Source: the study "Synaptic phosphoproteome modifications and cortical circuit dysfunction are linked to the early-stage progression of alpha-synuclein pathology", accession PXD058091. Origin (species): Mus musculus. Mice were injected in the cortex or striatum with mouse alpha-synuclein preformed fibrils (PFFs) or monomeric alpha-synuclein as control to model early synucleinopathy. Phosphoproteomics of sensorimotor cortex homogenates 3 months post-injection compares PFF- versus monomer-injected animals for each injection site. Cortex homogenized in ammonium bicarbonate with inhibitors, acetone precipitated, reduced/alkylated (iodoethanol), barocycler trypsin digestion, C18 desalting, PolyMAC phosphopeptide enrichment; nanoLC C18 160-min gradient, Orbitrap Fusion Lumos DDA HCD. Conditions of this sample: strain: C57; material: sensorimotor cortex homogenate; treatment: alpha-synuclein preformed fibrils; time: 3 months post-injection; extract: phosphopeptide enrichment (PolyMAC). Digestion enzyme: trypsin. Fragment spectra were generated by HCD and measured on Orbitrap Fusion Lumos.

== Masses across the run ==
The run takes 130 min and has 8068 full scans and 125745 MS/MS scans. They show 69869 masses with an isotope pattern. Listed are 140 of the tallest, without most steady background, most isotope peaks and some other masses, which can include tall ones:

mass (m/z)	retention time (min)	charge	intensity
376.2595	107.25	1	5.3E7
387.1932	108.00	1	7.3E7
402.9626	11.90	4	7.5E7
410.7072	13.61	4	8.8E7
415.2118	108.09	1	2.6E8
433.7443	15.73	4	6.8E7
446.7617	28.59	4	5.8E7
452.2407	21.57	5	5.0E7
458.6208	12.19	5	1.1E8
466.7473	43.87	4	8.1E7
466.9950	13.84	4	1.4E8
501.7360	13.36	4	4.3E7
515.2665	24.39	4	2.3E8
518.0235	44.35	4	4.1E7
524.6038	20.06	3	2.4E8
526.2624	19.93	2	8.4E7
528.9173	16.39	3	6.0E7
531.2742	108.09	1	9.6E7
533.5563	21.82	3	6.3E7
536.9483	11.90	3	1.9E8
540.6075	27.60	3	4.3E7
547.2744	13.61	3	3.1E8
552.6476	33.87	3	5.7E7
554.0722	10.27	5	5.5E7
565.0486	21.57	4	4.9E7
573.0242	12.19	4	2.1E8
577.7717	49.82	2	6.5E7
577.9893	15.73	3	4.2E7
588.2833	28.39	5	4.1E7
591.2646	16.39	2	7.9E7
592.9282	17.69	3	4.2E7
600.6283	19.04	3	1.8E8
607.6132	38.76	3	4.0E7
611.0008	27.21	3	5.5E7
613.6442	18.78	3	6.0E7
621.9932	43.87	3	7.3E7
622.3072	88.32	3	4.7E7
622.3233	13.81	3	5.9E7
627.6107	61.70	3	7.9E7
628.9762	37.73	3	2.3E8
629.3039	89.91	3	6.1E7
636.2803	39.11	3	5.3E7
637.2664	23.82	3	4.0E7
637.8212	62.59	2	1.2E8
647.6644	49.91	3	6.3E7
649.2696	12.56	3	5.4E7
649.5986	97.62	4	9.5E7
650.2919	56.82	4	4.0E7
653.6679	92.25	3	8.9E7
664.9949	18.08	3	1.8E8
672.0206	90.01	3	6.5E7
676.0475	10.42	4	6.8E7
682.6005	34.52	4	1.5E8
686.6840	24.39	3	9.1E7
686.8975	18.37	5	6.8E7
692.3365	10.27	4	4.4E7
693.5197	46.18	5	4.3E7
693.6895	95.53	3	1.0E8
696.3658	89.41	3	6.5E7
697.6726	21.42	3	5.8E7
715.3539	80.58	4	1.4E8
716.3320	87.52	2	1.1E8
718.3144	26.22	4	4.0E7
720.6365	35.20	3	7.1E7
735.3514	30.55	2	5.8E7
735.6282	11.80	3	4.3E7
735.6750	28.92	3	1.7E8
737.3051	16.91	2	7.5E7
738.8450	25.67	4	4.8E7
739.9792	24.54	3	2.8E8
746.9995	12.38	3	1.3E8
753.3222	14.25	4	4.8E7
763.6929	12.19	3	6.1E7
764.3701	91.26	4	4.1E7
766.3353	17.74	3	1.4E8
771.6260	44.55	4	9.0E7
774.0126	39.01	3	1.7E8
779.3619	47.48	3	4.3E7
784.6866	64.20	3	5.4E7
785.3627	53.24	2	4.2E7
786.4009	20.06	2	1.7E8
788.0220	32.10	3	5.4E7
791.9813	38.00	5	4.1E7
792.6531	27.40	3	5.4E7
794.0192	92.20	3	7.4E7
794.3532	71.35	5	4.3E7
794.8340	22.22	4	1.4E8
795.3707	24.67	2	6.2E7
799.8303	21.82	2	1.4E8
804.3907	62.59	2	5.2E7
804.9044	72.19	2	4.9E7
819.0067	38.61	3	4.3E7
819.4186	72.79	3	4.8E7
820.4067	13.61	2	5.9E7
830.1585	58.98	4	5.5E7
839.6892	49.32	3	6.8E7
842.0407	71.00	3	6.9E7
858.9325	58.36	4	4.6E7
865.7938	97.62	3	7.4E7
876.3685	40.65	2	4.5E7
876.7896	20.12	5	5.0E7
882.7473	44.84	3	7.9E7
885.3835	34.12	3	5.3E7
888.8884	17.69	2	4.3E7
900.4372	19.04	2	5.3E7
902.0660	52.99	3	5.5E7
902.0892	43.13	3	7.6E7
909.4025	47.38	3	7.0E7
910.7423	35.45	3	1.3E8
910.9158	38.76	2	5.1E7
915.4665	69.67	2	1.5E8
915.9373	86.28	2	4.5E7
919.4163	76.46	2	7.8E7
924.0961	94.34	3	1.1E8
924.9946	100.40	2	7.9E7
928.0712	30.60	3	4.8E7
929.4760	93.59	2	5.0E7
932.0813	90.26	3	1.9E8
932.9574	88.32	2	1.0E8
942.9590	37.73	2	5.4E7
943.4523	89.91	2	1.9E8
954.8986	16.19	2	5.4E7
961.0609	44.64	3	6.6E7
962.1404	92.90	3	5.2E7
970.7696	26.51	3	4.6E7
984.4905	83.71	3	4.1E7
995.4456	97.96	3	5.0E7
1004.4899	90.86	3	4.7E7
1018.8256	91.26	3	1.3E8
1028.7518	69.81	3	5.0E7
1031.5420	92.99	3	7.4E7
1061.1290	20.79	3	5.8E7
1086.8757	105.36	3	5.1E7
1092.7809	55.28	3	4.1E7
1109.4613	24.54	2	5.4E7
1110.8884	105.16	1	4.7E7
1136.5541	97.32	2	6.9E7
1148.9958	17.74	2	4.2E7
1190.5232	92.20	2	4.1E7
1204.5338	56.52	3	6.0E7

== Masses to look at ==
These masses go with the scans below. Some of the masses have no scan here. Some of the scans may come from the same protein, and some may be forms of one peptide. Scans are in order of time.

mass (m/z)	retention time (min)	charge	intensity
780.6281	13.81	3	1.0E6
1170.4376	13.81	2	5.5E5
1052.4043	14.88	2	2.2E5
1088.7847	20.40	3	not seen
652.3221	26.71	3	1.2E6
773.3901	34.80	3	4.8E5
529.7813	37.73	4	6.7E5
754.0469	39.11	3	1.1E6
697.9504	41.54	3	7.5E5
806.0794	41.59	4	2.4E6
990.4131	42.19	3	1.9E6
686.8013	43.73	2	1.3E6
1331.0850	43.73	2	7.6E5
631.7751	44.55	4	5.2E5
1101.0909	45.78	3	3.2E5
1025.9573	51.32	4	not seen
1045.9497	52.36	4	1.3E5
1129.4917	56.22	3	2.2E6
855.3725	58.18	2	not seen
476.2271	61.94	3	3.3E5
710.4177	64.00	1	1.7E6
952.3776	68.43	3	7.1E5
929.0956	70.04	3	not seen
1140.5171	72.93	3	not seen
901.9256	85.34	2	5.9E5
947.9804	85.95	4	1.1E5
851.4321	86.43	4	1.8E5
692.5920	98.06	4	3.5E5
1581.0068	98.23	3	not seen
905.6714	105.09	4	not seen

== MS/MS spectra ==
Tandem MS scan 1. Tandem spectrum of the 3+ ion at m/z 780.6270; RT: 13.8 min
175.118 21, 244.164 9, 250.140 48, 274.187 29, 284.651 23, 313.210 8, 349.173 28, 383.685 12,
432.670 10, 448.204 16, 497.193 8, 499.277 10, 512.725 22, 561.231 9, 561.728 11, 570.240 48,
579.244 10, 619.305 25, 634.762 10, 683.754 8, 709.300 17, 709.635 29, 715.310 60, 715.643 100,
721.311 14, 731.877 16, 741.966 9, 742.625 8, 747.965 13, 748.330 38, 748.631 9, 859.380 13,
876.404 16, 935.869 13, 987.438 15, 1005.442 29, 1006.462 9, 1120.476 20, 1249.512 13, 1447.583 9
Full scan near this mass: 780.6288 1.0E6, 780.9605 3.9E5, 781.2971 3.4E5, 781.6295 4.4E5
Fragment ions: y1 = 175.118, b4++ = 250.140, y2 = 274.187, b5-H3PO4++ = 284.651, b2 = 313.210, b6-H3PO4++ = 349.173, b7-H3PO4++ = 432.670, b8-H3PO4++ = 497.193, b4 = 499.277, y5 = 619.305, b11-H3PO4++ = 683.754, p-H3PO4+++ = 747.965, y7-NH3 = 859.380, y7 = 876.404, y8-H2O = 987.438, y8 = 1005.442, y9 = 1120.476, y10 = 1249.512, y12-H3PO4 = 1447.583
Ranking:
  RRADS(+79.97)ES(+79.97)EEDEQESEEVR - 0.99

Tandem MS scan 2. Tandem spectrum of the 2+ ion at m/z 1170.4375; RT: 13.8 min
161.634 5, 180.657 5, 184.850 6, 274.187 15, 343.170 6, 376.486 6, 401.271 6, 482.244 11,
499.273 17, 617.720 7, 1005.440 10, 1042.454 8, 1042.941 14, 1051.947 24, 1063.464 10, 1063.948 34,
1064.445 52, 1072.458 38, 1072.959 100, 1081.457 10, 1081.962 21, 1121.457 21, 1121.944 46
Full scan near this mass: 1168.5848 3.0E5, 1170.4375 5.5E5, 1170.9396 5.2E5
Fragment ions: y2 = 274.187, b4-NH3 = 482.244, b4 = 499.273, y8 = 1005.440, p-H3PO4++ = 1121.457
Ranking:
  RRADS(+79.97)ES(+79.97)EEDEQESEEVR - 0.30
  RRADS(+79.97)ESEEDEQES(+79.97)EEVR - 0.15
  RRADSES(+79.97)EEDEQES(+79.97)EEVR - 0.15
Positional isomers that this scan does not fully resolve.

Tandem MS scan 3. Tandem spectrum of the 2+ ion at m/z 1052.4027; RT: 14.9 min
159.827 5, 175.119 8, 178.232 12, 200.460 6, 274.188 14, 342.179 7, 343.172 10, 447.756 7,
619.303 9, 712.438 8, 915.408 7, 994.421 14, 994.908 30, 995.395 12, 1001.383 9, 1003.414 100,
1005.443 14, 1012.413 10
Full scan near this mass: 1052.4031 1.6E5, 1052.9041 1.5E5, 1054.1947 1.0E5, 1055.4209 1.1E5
Fragment ions: y1 = 175.119, y2 = 274.188, b3 = 343.172, y5 = 619.303, b9-H3PO4 = 1001.383, p-H3PO4++ = 1003.414, y8 = 1005.443
Ranking:
  RADS(+79.97)ESEEDEQESEEVR - 0.50
  RADSES(+79.97)EEDEQESEEVR - 0.40
Positional isomers that this scan does not fully resolve.

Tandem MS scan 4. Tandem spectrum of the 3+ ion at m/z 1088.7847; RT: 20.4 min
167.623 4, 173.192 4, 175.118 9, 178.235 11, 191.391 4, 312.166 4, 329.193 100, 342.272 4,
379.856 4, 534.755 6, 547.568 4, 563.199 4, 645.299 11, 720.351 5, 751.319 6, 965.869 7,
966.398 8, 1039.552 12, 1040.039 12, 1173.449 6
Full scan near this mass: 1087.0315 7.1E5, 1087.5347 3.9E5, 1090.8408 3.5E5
Fragment ions: y1 = 175.118, y3-NH3 = 312.166, y3 = 329.193, y7 = 645.299, y15-H3PO4++ = 751.319
Ranking:
  LSLQHTQQNADGQEDGESERNS(+79.97)DGSGDPGR - 0.25
  LSLQHTQQNADGQEDGES(+79.97)ERNSDGSGDPGR - 0.25
Positional isomers that this scan does not fully resolve.

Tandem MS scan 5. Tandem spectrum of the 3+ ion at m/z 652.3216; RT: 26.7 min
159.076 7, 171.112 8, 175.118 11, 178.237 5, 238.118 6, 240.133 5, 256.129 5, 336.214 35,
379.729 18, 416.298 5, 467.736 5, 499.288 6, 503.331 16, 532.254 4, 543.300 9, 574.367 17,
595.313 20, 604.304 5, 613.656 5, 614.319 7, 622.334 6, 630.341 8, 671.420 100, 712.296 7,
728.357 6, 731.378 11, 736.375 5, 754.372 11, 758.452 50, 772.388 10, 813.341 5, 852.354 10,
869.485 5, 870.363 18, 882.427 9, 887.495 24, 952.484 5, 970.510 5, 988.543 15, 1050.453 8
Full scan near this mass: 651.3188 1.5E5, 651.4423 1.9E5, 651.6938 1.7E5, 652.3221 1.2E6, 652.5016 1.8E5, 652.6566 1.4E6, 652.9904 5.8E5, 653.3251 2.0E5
Fragment ions: TG internal = 159.076, y1 = 175.118, TGP-H2O internal = 238.118, TGP internal = 256.129, y6++ = 336.214, y7++ = 379.729, y3 = 416.298, b5-H3PO4 = 499.288, y4 = 503.331, y10++ = 543.300, y5 = 574.367, b6-H3PO4 = 614.319, y12++ = 622.334, y6 = 671.420, b6 = 712.296, y7 = 758.452, b8-H3PO4 = 772.388, b7 = 813.341, b8-H2O = 852.354, y8-H2O = 869.485, b8 = 870.363, y8 = 887.495, y9 = 988.543, b10-H2O = 1050.453
Ranking:
  KS(+79.97)TSIDTGPTESPASLKR - 0.50
  KSTS(+79.97)IDTGPTESPASLKR - 0.30
  KST(+79.97)SIDTGPTESPASLKR - 0.15
Positional isomers that this scan does not fully resolve.

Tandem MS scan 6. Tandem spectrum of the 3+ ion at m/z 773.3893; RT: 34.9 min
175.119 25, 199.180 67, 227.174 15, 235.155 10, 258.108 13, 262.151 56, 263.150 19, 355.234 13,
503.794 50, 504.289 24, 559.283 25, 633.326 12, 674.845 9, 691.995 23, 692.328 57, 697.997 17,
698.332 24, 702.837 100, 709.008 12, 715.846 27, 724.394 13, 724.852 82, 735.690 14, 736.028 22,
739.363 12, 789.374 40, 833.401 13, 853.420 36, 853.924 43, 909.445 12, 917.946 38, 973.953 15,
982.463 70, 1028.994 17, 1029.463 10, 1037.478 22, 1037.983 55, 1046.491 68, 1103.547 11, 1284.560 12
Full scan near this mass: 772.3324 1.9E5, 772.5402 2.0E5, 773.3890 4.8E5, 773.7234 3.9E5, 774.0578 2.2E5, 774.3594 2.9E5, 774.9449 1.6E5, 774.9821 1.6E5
Fragment ions: y1 = 175.119, a2 = 199.180, b2 = 227.174, QE internal = 258.108, y2 = 262.151, b3 = 355.234, y9++ = 559.283, y5 = 633.326, y17+++ = 697.997, y17+++ iso1 = 698.332, y12-H2O++ = 715.846, b6-NH3 = 724.394, y12++ = 724.852, y18+++ = 735.690, y18+++ iso1 = 736.028, y13++ = 789.374, y7 = 833.401, y14++ = 853.420, y14++ iso1 = 853.924, y15++ = 917.946, y16-NH3++ = 973.953, y16++ = 982.463, y17-H2O++ = 1037.478, y17-NH3++ = 1037.983, y17++ = 1046.491
Ranking:
  LIQEEKETTEQRAEELESR - 0.99

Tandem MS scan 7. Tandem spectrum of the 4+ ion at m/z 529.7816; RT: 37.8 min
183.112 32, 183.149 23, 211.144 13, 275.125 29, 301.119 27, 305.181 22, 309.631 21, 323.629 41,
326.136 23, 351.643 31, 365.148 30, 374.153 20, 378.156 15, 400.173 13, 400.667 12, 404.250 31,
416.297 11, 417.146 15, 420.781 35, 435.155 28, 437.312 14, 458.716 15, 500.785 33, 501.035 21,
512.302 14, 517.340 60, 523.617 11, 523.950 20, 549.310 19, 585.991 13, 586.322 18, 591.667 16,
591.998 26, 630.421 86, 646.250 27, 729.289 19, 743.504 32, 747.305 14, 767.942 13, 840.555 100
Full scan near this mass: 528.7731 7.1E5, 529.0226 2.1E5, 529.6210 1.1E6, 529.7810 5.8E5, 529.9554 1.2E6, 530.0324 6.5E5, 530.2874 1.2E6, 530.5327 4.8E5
Fragment ions: y3 = 416.297, y4 = 517.340, y5 = 630.421, y6 = 743.504, y13-H3PO4++ = 767.942
Ranking:
  QVQQNS(+79.97)LHRDSLLTLKR - 0.60
  QVQQNSLHRDS(+79.97)LLTLKR - 0.30
Positional isomers that this scan does not fully resolve.

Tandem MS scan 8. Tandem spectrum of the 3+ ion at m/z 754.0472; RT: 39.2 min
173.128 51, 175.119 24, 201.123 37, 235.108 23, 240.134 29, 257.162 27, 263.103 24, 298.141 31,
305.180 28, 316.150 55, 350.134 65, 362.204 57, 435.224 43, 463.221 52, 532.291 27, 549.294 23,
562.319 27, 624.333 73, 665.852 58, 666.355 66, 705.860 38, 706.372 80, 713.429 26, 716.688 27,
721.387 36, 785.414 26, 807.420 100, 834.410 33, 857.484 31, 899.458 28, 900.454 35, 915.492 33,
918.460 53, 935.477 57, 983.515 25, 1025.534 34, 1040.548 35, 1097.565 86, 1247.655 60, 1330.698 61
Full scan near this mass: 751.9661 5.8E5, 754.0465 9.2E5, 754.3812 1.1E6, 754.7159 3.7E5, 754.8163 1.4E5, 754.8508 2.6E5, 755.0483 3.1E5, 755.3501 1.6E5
Fragment ions: a2 = 173.128, b2 = 201.123, DF-CO internal = 235.108, QK internal = 257.162, DF internal = 263.103, b3-H2O = 298.141, y3 = 305.180, b3 = 316.150, SDF internal = 350.134, y4 = 362.204, a4 = 435.224, b4 = 463.221, y11++ = 532.291, y6 = 562.319, y13++ = 624.333, y14-H3PO4++ = 665.852, y14-H3PO4++ iso1 = 666.355, y8 = 706.372, p-H3PO4+++ = 721.387, y9 = 807.420, y16-NH3++ = 834.410, y17++ = 899.458, b8-H3PO4 = 915.492, y10-NH3 = 918.460, y10 = 935.477, y13 = 1247.655, y14-H3PO4 = 1330.698
Ranking:
  ISDFLQKT(+79.97)PSKQTGSSIGGTK - 0.99

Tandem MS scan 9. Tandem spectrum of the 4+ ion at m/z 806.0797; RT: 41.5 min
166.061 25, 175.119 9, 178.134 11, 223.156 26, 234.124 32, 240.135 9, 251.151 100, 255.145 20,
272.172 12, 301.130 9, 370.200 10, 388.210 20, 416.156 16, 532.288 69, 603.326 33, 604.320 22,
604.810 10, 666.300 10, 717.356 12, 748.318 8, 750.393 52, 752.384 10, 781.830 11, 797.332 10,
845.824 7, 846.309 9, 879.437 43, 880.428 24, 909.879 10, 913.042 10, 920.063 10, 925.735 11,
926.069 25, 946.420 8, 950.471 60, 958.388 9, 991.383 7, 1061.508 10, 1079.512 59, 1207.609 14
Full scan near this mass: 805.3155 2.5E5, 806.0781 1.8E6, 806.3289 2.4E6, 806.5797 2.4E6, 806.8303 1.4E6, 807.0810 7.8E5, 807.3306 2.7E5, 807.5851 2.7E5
Fragment ions: y1 = 175.119, a2 = 223.156, b2 = 251.151, y2-NH3 = 255.145, y2 = 272.172, HY internal = 301.130, b3-H2O = 370.200, b3 = 388.210, HYD internal = 416.156, y4 = 532.288, y5 = 603.326, b5 = 666.300, y12++ = 717.356, y6 = 750.393, y7 = 879.437, y8 = 950.471, y9-H2O = 1061.508, y9 = 1079.512, y10 = 1207.609
Ranking:
  LHHYDERSDGES(+79.97)DS(+79.97)PEKEAEFAPYPR - 0.45
  LHHYDERS(+79.97)DGESDS(+79.97)PEKEAEFAPYPR - 0.40
  LHHYDERS(+79.97)DGES(+79.97)DSPEKEAEFAPYPR - 0.15
Positional isomers that this scan does not fully resolve.

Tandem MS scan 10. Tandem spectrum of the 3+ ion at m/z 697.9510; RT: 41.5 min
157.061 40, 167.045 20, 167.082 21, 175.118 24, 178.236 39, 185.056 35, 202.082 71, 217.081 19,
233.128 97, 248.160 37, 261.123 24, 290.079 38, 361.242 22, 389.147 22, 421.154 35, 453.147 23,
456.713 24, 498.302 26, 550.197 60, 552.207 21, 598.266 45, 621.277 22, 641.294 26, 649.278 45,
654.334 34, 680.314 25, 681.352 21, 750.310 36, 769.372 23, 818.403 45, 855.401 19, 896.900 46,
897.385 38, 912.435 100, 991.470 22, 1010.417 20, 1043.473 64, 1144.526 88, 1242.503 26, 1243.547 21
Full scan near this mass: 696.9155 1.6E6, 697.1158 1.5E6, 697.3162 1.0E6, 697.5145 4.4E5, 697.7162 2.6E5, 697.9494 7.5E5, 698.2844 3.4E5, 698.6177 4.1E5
Fragment ions: b2-NH3 = 185.056, b2 = 202.082, PY-CO internal = 233.128, y2 = 248.160, PY internal = 261.123, C(+57.02)E internal = 290.079, y3 = 361.242, C(+57.02)EV internal = 389.147, PYC(+57.02) internal = 421.154, YC(+57.02)E internal = 453.147, y4 = 498.302, PYC(+57.02)E internal = 550.197, PYC(+57.02)EVT internal = 750.310, y6-NH3 = 769.372, y7-H3PO4 = 855.401, y15-H3PO4++ = 896.900, y8-H3PO4 = 912.435, y8 = 1010.417, y9-H3PO4 = 1043.473, y10-H3PO4 = 1144.526, y10 = 1242.503
Ranking:
  SNPYC(+57.02)EVTMGS(+79.97)QC(+57.02)HITK - 0.99

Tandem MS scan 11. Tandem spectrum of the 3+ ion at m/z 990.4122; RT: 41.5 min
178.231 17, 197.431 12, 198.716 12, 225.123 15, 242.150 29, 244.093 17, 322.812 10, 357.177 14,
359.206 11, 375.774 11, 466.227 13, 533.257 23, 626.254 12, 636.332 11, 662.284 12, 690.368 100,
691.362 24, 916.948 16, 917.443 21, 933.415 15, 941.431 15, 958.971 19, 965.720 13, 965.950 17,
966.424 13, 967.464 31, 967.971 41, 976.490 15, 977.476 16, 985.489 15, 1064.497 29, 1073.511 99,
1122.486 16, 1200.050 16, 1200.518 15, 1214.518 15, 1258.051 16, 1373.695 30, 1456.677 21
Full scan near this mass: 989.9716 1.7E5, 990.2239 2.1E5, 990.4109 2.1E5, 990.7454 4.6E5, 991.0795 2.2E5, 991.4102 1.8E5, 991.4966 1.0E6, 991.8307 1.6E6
Fragment ions: b2-NH3 = 225.123, b2 = 242.150, QD internal = 244.093, b3 = 357.177, y3 = 359.206, y6 = 690.368, y17-H3PO4++ = 916.948, y17-H3PO4++ iso1 = 917.443, y17++ = 965.950, y18-H3PO4++ = 967.464, y18-H3PO4++ iso1 = 967.971, y20-H3PO4++ = 1073.511, y20++ = 1122.486, y22-H3PO4++ = 1214.518, y23-H3PO4++ = 1258.051
Ranking:
  LQDSS(+79.97)DPDTGSEEEVSSRLS(+79.97)PPHSPR - 0.40
  LQDS(+79.97)SDPDTGSEEEVSSRLS(+79.97)PPHSPR - 0.15
  LQDSS(+79.97)DPDTGS(+79.97)EEEVSSRLSPPHSPR - 0.10
  LQDSS(+79.97)DPDTGSEEEVSS(+79.97)RLSPPHSPR - 0.05
Positional isomers that this scan does not fully resolve.

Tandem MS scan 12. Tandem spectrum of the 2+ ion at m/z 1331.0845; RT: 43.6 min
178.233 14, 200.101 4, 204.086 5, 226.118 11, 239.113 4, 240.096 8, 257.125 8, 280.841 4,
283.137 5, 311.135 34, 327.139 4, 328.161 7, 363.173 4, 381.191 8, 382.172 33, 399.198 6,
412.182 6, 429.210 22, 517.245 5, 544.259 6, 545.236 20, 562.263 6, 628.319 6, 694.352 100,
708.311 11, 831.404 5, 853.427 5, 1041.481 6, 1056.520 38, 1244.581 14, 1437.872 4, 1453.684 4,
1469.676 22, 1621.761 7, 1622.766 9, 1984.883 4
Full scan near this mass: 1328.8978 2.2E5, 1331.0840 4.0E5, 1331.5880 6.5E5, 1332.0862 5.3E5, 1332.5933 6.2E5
Fragment ions: QA internal = 200.101, PQ internal = 226.118, b2-H2O = 239.113, b2-NH3 = 240.096, b2 = 257.125, PQG internal = 283.137, b3-NH3 = 311.135, b3 = 328.161, b4-H2O = 381.191, b4-NH3 = 382.172, b4 = 399.198, y4-NH3 = 412.182, y4 = 429.210, b5-NH3 = 545.236, b5 = 562.263, PQHPPA internal = 628.319, y7 = 694.352, y8 = 831.404, y10 = 1056.520, y12 = 1244.581
Ranking:
  QQAAYYAQTS(+79.97)PQGMPQHPPAPQGQ - 0.80
  QQAAYYAQT(+79.97)SPQGMPQHPPAPQGQ - 0.10
Positional isomers that this scan does not fully resolve.

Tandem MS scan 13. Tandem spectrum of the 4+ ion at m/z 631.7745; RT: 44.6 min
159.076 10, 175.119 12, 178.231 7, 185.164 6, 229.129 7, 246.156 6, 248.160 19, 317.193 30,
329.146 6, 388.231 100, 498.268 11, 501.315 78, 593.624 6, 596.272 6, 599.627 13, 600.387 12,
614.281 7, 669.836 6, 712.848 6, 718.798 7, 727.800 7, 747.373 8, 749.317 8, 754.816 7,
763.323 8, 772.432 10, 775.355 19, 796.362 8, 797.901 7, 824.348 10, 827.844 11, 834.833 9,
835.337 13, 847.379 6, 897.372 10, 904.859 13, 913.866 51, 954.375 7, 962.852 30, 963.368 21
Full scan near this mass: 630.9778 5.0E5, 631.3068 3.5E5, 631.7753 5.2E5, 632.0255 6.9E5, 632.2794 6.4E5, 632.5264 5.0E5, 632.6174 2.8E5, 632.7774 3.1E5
Fragment ions: b2 = 159.076, y1 = 175.119, y2-NH3 = 229.129, y2 = 246.156, y3 = 317.193, b4-H3PO4 = 329.146, y4 = 388.231, y5 = 501.315, y6 = 600.387, b14-H3PO4++ = 727.800, b8-H3PO4 = 749.317, b15-H3PO4++ = 763.323, y8 = 772.432, b16-H3PO4++ = 827.844, b18-H3PO4++ = 913.866, b18++ = 962.852
Ranking:
  SAS(+79.97)TESGFHNHTDTAEGDVLAAAR - 0.40
  SAST(+79.97)ESGFHNHTDTAEGDVLAAAR - 0.25
  SASTES(+79.97)GFHNHTDTAEGDVLAAAR - 0.20
  SASTESGFHNHT(+79.97)DTAEGDVLAAAR - 0.05
Positional isomers that this scan does not fully resolve.

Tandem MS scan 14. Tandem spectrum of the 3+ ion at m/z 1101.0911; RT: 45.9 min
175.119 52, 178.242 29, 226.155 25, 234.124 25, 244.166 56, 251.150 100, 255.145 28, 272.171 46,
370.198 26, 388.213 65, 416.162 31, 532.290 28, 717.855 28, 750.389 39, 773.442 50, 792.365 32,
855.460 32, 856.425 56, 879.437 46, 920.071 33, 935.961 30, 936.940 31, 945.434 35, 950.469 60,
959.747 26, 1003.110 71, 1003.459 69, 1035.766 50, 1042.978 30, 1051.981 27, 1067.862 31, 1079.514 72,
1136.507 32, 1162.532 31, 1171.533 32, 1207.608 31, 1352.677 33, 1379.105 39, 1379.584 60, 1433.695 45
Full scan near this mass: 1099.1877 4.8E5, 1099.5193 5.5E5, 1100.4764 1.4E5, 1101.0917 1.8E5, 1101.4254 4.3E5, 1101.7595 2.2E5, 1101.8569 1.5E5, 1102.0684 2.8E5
Fragment ions: y1 = 175.119, b2 = 251.150, y2-NH3 = 255.145, y2 = 272.171, b3-H2O = 370.198, b3 = 388.213, y4 = 532.290, y6 = 750.389, y7 = 879.437, y8 = 950.469, y9 = 1079.514, y10 = 1207.608, y12 = 1433.695
Ranking:
  LHHYDERS(+79.97)DGES(+79.97)DS(+79.97)PEKEAEFAPYPR - 0.70
  LHHY(+79.97)DERS(+79.97)DGESDS(+79.97)PEKEAEFAPYPR - 0.05
  LHHY(+79.97)DERSDGES(+79.97)DS(+79.97)PEKEAEFAPYPR - 0.05
Positional isomers that this scan does not fully resolve.

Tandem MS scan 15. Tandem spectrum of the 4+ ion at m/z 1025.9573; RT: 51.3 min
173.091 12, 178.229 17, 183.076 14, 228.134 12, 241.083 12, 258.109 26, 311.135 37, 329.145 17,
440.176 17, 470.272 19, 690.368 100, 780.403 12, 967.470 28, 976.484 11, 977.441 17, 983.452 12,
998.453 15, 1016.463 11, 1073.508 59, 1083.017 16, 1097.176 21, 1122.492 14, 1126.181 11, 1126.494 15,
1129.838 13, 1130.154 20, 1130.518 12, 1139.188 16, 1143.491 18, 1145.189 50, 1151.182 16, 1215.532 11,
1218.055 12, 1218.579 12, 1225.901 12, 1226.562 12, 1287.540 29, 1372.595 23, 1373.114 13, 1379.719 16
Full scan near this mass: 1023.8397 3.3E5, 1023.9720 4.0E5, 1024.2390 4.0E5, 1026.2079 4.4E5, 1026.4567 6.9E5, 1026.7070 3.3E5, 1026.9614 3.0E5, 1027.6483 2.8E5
Fragment ions: a2 = 173.091, b2-H2O = 183.076, QE internal = 258.109, b3-H2O = 311.135, b3 = 329.145, b4-H2O = 440.176, y6 = 690.368, y14-H3PO4++ = 780.403, y18-H3PO4++ = 967.470, y18++ = 1016.463, y20-H3PO4++ = 1073.508, y20++ = 1122.492, y23-H3PO4++ = 1218.055
Ranking:
  EAQELGSPEDRLQDSSDPDTGSEEEVSSRLS(+79.97)PPHSPR - 0.45
  EAQELGSPEDRLQDSSDPDTGSEEEVSS(+79.97)RLSPPHSPR - 0.05
  EAQELGSPEDRLQDSSDPDTGSEEEVS(+79.97)SRLSPPHSPR - 0.05
Positional isomers that this scan does not fully resolve.

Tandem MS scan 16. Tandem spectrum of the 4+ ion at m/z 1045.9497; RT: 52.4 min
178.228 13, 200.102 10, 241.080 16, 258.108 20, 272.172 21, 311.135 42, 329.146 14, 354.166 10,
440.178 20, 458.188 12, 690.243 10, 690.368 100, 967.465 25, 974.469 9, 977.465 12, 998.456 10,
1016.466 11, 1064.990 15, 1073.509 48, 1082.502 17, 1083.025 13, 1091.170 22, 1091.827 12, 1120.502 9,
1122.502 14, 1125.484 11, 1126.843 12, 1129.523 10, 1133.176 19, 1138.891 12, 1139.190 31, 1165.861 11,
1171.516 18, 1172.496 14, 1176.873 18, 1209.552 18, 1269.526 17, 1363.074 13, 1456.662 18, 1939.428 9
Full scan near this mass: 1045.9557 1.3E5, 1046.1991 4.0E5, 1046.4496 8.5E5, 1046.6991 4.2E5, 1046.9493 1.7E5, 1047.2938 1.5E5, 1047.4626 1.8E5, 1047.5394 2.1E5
Fragment ions: AQ internal = 200.102, QE internal = 258.108, y2 = 272.172, b3-H2O = 311.135, b3 = 329.146, b4-H2O = 440.178, b4 = 458.188, y6 = 690.368, y18-H3PO4++ = 967.465, y18++ = 1016.466, y20-H3PO4++ = 1073.509, y20++ = 1122.502
Ranking:
  EAQELGS(+79.97)PEDRLQDSSDPDTGSEEEVSSRLS(+79.97)PPHSPR - 0.30
  EAQELGS(+79.97)PEDRLQDSSDPDTGSEEEVSS(+79.97)RLSPPHSPR - 0.05
  EAQELGS(+79.97)PEDRLQDSSDPDTGSEEEVS(+79.97)SRLSPPHSPR - 0.05
Positional isomers that this scan does not fully resolve.

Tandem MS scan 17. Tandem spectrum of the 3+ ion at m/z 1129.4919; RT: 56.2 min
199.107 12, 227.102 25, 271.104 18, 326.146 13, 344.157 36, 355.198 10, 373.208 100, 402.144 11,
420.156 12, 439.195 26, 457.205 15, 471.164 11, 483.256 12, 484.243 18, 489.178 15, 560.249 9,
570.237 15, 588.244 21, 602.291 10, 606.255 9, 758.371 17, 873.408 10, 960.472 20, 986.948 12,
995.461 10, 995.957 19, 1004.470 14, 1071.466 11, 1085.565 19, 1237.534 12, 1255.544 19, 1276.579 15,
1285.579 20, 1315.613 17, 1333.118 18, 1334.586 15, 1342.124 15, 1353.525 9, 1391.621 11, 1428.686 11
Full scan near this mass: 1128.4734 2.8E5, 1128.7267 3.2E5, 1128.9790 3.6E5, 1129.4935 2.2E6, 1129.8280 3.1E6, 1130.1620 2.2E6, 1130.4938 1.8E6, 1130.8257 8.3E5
Fragment ions: PE-CO internal = 199.107, PE internal = 227.102, b4-H2O = 271.104, y3-H2O = 355.198, y3 = 373.208, b5-H2O = 402.144, b5 = 420.156, y4-H2O = 483.256, y4-NH3 = 484.243, b6-H2O = 489.178, b7-H2O = 588.244, b7 = 606.255, y6 = 758.371, y7 = 873.408, y17-H3PO4++ = 1004.470, y9-H3PO4 = 1071.466, y11-H3PO4 = 1255.544, y23-H3PO4++ = 1285.579, y23++ = 1334.586, y24-H3PO4++ = 1342.124, y11 = 1353.525, b15-H2O = 1391.621
Ranking:
  SGSGMSVISSSSVDQRLPEEPSS(+79.97)EDEQQPEK - 0.75
  SGSGMSVISSSSVDQRLPEEPS(+79.97)SEDEQQPEK - 0.15
Positional isomers that this scan does not fully resolve.

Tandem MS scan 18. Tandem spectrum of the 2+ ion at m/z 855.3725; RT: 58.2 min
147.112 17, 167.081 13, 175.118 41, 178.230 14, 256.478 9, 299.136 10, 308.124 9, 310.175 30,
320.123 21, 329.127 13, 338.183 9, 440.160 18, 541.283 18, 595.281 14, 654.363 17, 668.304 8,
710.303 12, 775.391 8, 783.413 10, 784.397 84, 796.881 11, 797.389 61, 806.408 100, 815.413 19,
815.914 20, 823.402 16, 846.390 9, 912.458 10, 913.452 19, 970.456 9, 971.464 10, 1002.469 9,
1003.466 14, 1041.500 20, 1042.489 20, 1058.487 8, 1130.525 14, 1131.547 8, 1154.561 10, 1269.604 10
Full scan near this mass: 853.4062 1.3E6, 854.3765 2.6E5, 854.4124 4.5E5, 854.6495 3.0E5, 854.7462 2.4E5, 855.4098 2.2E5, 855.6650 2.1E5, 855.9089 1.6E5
Fragment ions: y1 = 175.118, b3-H3PO4 = 329.127, y5 = 541.283, y6 = 654.363, y7 = 783.413, y8 = 912.458, y9 = 1041.500, y10 = 1154.561
Ranking:
  QMS(+79.97)QLEEELGTAHR as its M+1 isotope - 0.99

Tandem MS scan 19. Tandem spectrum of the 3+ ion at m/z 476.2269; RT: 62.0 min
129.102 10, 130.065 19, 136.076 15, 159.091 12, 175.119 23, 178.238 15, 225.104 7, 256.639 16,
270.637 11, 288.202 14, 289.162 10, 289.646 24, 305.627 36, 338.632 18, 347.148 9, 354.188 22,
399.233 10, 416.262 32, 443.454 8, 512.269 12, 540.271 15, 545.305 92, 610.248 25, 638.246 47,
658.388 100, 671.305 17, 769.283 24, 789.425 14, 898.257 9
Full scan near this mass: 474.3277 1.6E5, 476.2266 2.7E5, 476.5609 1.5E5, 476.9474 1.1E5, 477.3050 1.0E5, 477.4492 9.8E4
Fragment ions: immonium W = 159.091, y1 = 175.119, b4-H3PO4++ = 270.637, y2 = 288.202, b3-H3PO4 = 354.188, y3-NH3 = 399.233, y3 = 416.262, b4-H3PO4 = 540.271, y4 = 545.305, a4 = 610.248, b4 = 638.246, y5 = 658.388, b5-H3PO4 = 671.305, b5 = 769.283, y6 = 789.425
Ranking:
  RS(+79.97)QWMLEQLR - 0.99

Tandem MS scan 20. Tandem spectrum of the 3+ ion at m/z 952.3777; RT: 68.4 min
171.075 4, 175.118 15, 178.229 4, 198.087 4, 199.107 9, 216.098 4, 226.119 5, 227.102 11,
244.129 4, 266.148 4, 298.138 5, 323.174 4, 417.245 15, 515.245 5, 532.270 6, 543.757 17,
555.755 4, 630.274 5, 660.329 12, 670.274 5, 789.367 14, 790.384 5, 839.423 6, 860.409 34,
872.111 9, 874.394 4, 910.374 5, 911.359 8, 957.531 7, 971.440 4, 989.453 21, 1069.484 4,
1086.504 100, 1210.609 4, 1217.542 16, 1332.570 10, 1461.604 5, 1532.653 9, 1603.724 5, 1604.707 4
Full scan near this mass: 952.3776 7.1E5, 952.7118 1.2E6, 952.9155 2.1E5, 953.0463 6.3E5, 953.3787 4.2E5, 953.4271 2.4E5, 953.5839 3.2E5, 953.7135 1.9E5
Fragment ions: y1 = 175.118, b2-H2O = 198.087, PE-CO internal = 199.107, b2 = 216.098, PE internal = 227.102, DK internal = 244.129, PEA internal = 298.138, y3 = 417.245, y4-NH3 = 515.245, y4 = 532.270, y9++ = 543.757, y5 = 660.329, y6 = 789.367, y7 = 860.409, y8-H2O = 971.440, y8 = 989.453, y9-NH3 = 1069.484, y9 = 1086.504, y10 = 1217.542, y11 = 1332.570, y12 = 1461.604, y13 = 1532.653
Ranking:
  QSMS(+79.97)SQS(+79.97)LDKAAEDMPEAEQDLER - 0.30
  QSMSS(+79.97)QS(+79.97)LDKAAEDMPEAEQDLER - 0.25
  QSMS(+79.97)S(+79.97)QSLDKAAEDMPEAEQDLER - 0.25
  QS(+79.97)MSSQS(+79.97)LDKAAEDMPEAEQDLER - 0.05
Positional isomers that this scan does not fully resolve.

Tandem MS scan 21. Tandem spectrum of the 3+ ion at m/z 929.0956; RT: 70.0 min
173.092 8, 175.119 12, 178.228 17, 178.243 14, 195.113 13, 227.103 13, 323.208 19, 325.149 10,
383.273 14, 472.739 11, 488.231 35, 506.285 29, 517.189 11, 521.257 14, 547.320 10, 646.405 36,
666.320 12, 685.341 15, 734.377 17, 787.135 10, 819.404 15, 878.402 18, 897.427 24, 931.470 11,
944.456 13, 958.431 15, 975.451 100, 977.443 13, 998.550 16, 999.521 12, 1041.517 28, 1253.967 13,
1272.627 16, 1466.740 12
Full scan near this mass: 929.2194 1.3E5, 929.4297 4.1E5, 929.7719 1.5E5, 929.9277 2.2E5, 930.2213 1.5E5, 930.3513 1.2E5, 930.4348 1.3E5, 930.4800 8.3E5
Fragment ions: y1 = 175.119, PP internal = 195.113, y6-NH3++ = 325.149, y9++ = 488.231, b6 = 517.189, y6 = 666.320, y13++ = 685.341, y8 = 878.402, b10 = 897.427, y19-H3PO4++ = 931.470, y9-NH3 = 958.431, y9 = 975.451, y12 = 1272.627, y14 = 1466.740
Ranking:
  AGSGEDPVLAPSGT(+79.97)PPPSIPPDETFGGR - 0.65
  AGSGEDPVLAPS(+79.97)GTPPPSIPPDETFGGR - 0.25
Positional isomers that this scan does not fully resolve.

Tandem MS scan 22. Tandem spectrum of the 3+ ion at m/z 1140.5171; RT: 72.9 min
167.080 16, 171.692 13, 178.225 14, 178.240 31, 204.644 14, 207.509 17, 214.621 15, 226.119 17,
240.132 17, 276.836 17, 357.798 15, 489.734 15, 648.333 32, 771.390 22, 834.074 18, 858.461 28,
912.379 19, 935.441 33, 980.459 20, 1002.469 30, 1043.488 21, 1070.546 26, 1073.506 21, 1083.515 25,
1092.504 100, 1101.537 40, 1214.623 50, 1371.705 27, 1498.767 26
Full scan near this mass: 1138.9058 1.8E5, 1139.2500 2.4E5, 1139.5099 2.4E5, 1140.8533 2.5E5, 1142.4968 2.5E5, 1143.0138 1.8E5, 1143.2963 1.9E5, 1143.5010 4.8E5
Fragment ions: y6 = 648.333, b7 = 771.390, y9 = 935.441, b10 = 1002.469, b11-H2O = 1083.515, b11 = 1101.537, b12 = 1214.623
Ranking:
  RGSDELLSGSVLS(+79.97)SPNSNMSGMVVTAN(+0.98)GNDSKK - 0.50

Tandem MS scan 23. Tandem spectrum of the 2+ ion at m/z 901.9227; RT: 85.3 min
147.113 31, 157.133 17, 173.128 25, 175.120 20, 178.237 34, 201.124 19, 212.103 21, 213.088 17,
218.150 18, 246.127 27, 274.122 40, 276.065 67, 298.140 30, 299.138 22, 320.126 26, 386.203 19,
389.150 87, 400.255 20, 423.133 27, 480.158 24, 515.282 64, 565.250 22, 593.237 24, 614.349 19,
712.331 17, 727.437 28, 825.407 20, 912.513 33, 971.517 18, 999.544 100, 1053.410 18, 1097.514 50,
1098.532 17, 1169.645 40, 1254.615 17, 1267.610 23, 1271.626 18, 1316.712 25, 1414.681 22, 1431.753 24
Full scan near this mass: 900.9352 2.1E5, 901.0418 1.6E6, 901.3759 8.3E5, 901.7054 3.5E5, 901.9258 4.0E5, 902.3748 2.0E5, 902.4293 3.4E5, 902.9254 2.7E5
Fragment ions: y1 = 147.113, y2-NH3 = 201.124, y2 = 218.150, a2 = 246.127, b2 = 274.122, C(+57.02)D internal = 276.065, DFG internal = 320.126, ISGQ internal = 386.203, b3 = 389.150, y4-H3PO4 = 400.255, C(+57.02)DF internal = 423.133, y5-H3PO4 = 515.282, b5 = 593.237, y6-H3PO4 = 614.349, y6 = 712.331, y7-H3PO4 = 727.437, y7 = 825.407, y9-H3PO4 = 912.513, y10-H3PO4 = 999.544, y10 = 1097.514, y12-H3PO4 = 1169.645, y12 = 1267.610, y13-H3PO4 = 1316.712, y13 = 1414.681, y14-H3PO4 = 1431.753
Ranking:
  LC(+57.02)DFGISGQLVDS(+79.97)IAK - 0.99

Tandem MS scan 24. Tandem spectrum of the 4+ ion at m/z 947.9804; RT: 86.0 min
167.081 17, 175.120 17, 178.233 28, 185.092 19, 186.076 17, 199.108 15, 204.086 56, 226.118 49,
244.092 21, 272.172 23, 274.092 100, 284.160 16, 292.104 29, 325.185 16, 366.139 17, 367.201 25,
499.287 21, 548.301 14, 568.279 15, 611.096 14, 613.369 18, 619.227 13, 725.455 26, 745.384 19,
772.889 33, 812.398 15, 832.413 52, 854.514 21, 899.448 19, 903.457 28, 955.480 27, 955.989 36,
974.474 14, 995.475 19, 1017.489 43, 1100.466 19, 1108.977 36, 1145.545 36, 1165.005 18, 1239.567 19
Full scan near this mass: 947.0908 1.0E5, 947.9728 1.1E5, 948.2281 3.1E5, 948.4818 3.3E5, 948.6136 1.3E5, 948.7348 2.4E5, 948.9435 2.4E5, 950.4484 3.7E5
Fragment ions: b5 = 499.287, b7 = 725.455, y7 = 745.384, y8 = 832.413, b8 = 854.514, y9 = 903.457, y19-H3PO4++ = 955.480, y19-H3PO4++ iso1 = 955.989, y19-H2O++ = 995.475, y10 = 1017.489, y11 = 1145.545, y23++ = 1239.567
Ranking:
  KALADLIEKELSVQDQPSLS(+79.97)PTSLQNASSHTTTAK - 0.55
  KALADLIEKELSVQDQPS(+79.97)LSPTSLQNASSHTTTAK - 0.15
  KALADLIEKELSVQDQPSLSPT(+79.97)SLQNASSHTTTAK - 0.10
  KALADLIEKELSVQDQPSLSPTS(+79.97)LQNASSHTTTAK - 0.10
Positional isomers that this scan does not fully resolve.

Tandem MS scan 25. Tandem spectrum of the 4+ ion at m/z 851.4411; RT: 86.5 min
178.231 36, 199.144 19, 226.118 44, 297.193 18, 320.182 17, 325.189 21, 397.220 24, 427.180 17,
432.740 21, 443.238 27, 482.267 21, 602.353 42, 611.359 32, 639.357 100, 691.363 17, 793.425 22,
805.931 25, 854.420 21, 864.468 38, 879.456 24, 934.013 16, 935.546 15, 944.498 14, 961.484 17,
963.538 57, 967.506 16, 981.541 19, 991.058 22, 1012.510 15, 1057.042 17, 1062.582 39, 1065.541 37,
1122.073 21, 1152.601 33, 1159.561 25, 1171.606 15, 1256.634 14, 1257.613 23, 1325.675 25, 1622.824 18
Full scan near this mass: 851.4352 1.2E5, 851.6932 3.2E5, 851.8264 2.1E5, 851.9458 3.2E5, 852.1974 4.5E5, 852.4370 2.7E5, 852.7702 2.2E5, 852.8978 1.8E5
Fragment ions: VV internal = 199.144, AGP internal = 226.118, b7++ = 320.182, AGPV internal = 325.189, b9++ = 397.220, b10++ = 432.740, b5 = 443.238, b11++ = 482.267, y6 = 602.353, a7 = 611.359, b7 = 639.357, b9 = 793.425, b10 = 864.468, b20++ = 934.013, a11 = 935.546, y10 = 961.484, b11 = 963.538, b21-H2O++ = 981.541, y22-H3PO4++ = 1065.541, y23-H3PO4++ = 1122.073, y24-H3PO4++ = 1171.606, y14-H3PO4 = 1325.675, y17-H3PO4 = 1622.824
Ranking:
  RASAGPVPGAVVIAEGLHPSLPS(+79.97)PTGNSTPLGTSK - 0.70
  RASAGPVPGAVVIAEGLHPSLPSPTGNST(+79.97)PLGTSK - 0.10
  RASAGPVPGAVVIAEGLHPSLPSPT(+79.97)GNSTPLGTSK - 0.05
Positional isomers that this scan does not fully resolve.

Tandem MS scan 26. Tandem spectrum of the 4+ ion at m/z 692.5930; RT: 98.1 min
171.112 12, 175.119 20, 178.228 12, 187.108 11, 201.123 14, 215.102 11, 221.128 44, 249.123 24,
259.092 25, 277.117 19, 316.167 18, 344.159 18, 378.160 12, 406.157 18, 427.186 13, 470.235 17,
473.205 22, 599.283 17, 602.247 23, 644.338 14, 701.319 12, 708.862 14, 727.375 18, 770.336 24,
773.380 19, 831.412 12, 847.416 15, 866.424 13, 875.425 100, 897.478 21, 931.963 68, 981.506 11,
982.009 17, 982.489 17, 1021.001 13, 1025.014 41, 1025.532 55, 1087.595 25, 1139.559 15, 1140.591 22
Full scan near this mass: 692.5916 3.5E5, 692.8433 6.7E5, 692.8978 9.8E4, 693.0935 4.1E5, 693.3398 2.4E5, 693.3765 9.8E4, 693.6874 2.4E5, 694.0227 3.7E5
Fragment ions: LG internal = 171.112, a2 = 187.108, b2 = 215.102, TF-CO internal = 221.128, TF internal = 249.123, EE internal = 259.092, FE internal = 277.117, b3-H2O = 344.159, y4 = 470.235, b4-H2O = 473.205, y5 = 599.283, b5-H2O = 602.247, y11++ = 644.338, b6-H2O = 701.319, y12++ = 708.862, y6 = 727.375, y13++ = 773.380, y15-H2O++ = 866.424, y15++ = 875.425, y8 = 897.478, y16++ = 931.963, y17++ = 981.506, y17++ iso1 = 982.009, b18++ = 1021.001, y18++ = 1025.014, y10 = 1140.591
Ranking:
  (+42.01)-ATFEEVSVLGFEEFDKAVKEHEGK - 0.99

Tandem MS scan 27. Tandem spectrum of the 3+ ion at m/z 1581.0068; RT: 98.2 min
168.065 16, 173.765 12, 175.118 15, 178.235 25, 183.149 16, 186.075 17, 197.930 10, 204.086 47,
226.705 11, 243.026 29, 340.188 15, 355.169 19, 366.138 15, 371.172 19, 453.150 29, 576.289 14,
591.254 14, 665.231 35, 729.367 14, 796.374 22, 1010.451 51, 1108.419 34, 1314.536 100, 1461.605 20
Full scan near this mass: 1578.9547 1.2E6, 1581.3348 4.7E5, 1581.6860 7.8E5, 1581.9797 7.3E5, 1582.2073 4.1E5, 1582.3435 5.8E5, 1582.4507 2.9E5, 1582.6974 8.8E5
Fragment ions: y1 = 175.118, EPL internal = 340.188, b3-H3PO4 = 355.169, C(+57.02)PL internal = 371.172, b3 = 453.150, y4 = 576.289, b5 = 665.231, y6 = 796.374, b9-H3PO4 = 1010.451, b9 = 1108.419, y10 = 1314.536, y11 = 1461.605
Ranking:
  (+42.01)-SRS(+79.97)PDAKEDPVEC(+57.02)PLC(+57.02)MEPLEIDDINFFPC(+57.02)TC(+57.02)GYQIC(+57.02)R - 0.55
  (+42.01)-S(+79.97)RSPDAKEDPVEC(+57.02)PLC(+57.02)MEPLEIDDINFFPC(+57.02)TC(+57.02)GYQIC(+57.02)R - 0.05
Positional isomers that this scan does not fully resolve.

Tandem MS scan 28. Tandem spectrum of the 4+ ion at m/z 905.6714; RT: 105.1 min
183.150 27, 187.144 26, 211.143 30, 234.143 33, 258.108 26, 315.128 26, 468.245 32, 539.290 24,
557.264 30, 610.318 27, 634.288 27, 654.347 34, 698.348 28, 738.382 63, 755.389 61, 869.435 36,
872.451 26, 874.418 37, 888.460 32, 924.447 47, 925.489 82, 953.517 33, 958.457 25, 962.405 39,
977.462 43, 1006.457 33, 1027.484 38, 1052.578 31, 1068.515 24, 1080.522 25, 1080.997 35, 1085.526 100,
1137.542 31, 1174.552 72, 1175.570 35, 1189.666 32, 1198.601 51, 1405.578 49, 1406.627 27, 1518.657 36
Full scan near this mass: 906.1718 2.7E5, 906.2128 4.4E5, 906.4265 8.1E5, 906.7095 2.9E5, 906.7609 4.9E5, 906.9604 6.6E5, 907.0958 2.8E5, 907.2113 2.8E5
Fragment ions: y5 = 539.290, y6 = 610.318, b6 = 698.348, y8 = 738.382, y9 = 869.435, b8 = 924.447, b18-NH3++ = 977.462, y11 = 1027.484, b10 = 1174.552, y30++ = 1518.657
Ranking:
  (+42.01)-ADIKNNPEYSSFFGVMGASSAMVFSAMGAAYGTAK - 0.90

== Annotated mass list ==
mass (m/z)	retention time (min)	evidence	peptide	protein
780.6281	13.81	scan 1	RRADS(+79.97)ES(+79.97)EEDEQESEEVR	Splicing factor C9orf78 homolog (Q3TQI7)
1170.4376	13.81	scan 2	RRADS(+79.97)ES(+79.97)EEDEQESEEVR (only a guess)	Splicing factor C9orf78 homolog (Q3TQI7), if the peptide is right
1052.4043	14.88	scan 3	RADS(+79.97)ESEEDEQESEEVR (site uncertain)	Splicing factor C9orf78 homolog (Q3TQI7)
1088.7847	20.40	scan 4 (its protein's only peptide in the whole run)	LSLQHTQQNADGQEDGESERNS(+79.97)DGSGDPGR (only a guess)	Nos1ap, if the peptide is right (rests on one peptide)
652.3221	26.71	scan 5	KS(+79.97)TSIDTGPTESPASLKR (site uncertain)	Itsn1
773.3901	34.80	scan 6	LIQEEKETTEQRAEELESR	Ppfia3
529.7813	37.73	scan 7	QVQQNS(+79.97)LHRDSLLTLKR (site uncertain)	Itsn1
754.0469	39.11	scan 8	ISDFLQKT(+79.97)PSKQTGSSIGGTK	Tbc1d9b
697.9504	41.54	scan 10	SNPYC(+57.02)EVTMGS(+79.97)QC(+57.02)HITK	Itsn1
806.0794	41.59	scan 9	LHHYDERSDGES(+79.97)DS(+79.97)PEKEAEFAPYPR (site uncertain)	Apba1
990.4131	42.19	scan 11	LQDSS(+79.97)DPDTGSEEEVSSRLS(+79.97)PPHSPR (only a guess)	Arhgef2, if the peptide is right
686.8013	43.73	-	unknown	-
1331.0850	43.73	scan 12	QQAAYYAQTS(+79.97)PQGMPQHPPAPQGQ (site uncertain)	Fubp1
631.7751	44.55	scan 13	SAS(+79.97)TESGFHNHTDTAEGDVLAAAR (site uncertain)	Apba1
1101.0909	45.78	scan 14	LHHYDERS(+79.97)DGES(+79.97)DS(+79.97)PEKEAEFAPYPR (site uncertain)	Apba1
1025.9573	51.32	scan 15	EAQELGSPEDRLQDSSDPDTGSEEEVSSRLS(+79.97)PPHSPR (only a guess)	Arhgef2, if the peptide is right
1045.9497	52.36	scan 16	EAQELGS(+79.97)PEDRLQDSSDPDTGSEEEVSSRLS(+79.97)PPHSPR (only a guess)	Arhgef2, if the peptide is right
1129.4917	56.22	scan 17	SGSGMSVISSSSVDQRLPEEPSS(+79.97)EDEQQPEK (site uncertain)	Itsn1
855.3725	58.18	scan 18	QMS(+79.97)QLEEELGTAHR as its M+1 isotope	Ppfia3
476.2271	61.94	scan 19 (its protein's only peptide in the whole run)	RS(+79.97)QWMLEQLR	Stxbp6 (rests on one peptide)
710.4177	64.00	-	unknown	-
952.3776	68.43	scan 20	QSMS(+79.97)SQS(+79.97)LDKAAEDMPEAEQDLER (site uncertain)	Apba1
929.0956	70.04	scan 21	AGSGEDPVLAPSGT(+79.97)PPPSIPPDETFGGR (site uncertain)	Pelp1
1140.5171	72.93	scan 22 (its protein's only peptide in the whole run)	RGSDELLSGSVLS(+79.97)SPNSNMSGMVVTAN(+0.98)GNDSKK (uncertain)	Ptbp2, if the peptide is right (rests on one peptide)
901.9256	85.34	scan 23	LC(+57.02)DFGISGQLVDS(+79.97)IAK	Map2k4
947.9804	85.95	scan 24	KALADLIEKELSVQDQPSLS(+79.97)PTSLQNASSHTTTAK (site uncertain)	Cnot4
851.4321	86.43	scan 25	RASAGPVPGAVVIAEGLHPSLPS(+79.97)PTGNSTPLGTSK (site uncertain)	Tbc1d10b
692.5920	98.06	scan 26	(+42.01)-ATFEEVSVLGFEEFDKAVKEHEGK	Txndc17
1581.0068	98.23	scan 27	(+42.01)-SRS(+79.97)PDAKEDPVEC(+57.02)PLC(+57.02)MEPLEIDDINFFPC(+57.02)TC(+57.02)GYQIC(+57.02)R (uncertain)	Cnot4, if the peptide is right
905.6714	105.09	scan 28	(+42.01)-ADIKNNPEYSSFFGVMGASSAMVFSAMGAAYGTAK	Atp6v0c

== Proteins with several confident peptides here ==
- Scans 1 and 3: 2 peptides of Splicing factor C9orf78 homolog (Q3TQI7). These scans cover residues 11-28 of its 289 residues. Scan 2 may belong here too.
- Scans 5, 7, 10 and 17: 4 peptides of Intersectin-1 (Itsn1, Q9Z0R4). These scans cover residues 313-343, 553-569, 968-985 and 1610-1626 of its 1714 residues.
- Scans 6 and 18: 2 peptides of Liprin-alpha-3 (Ppfia3, P60469). These scans cover residues 262-275 and 619-637 of its 1194 residues.
- Scans 9, 13, 14 and 20: 3 peptides of Amyloid-beta A4 precursor protein-binding family A member 1 (Apba1, B2RUJ5). These scans cover residues 82-105, 239-264 and 283-306 of its 842 residues.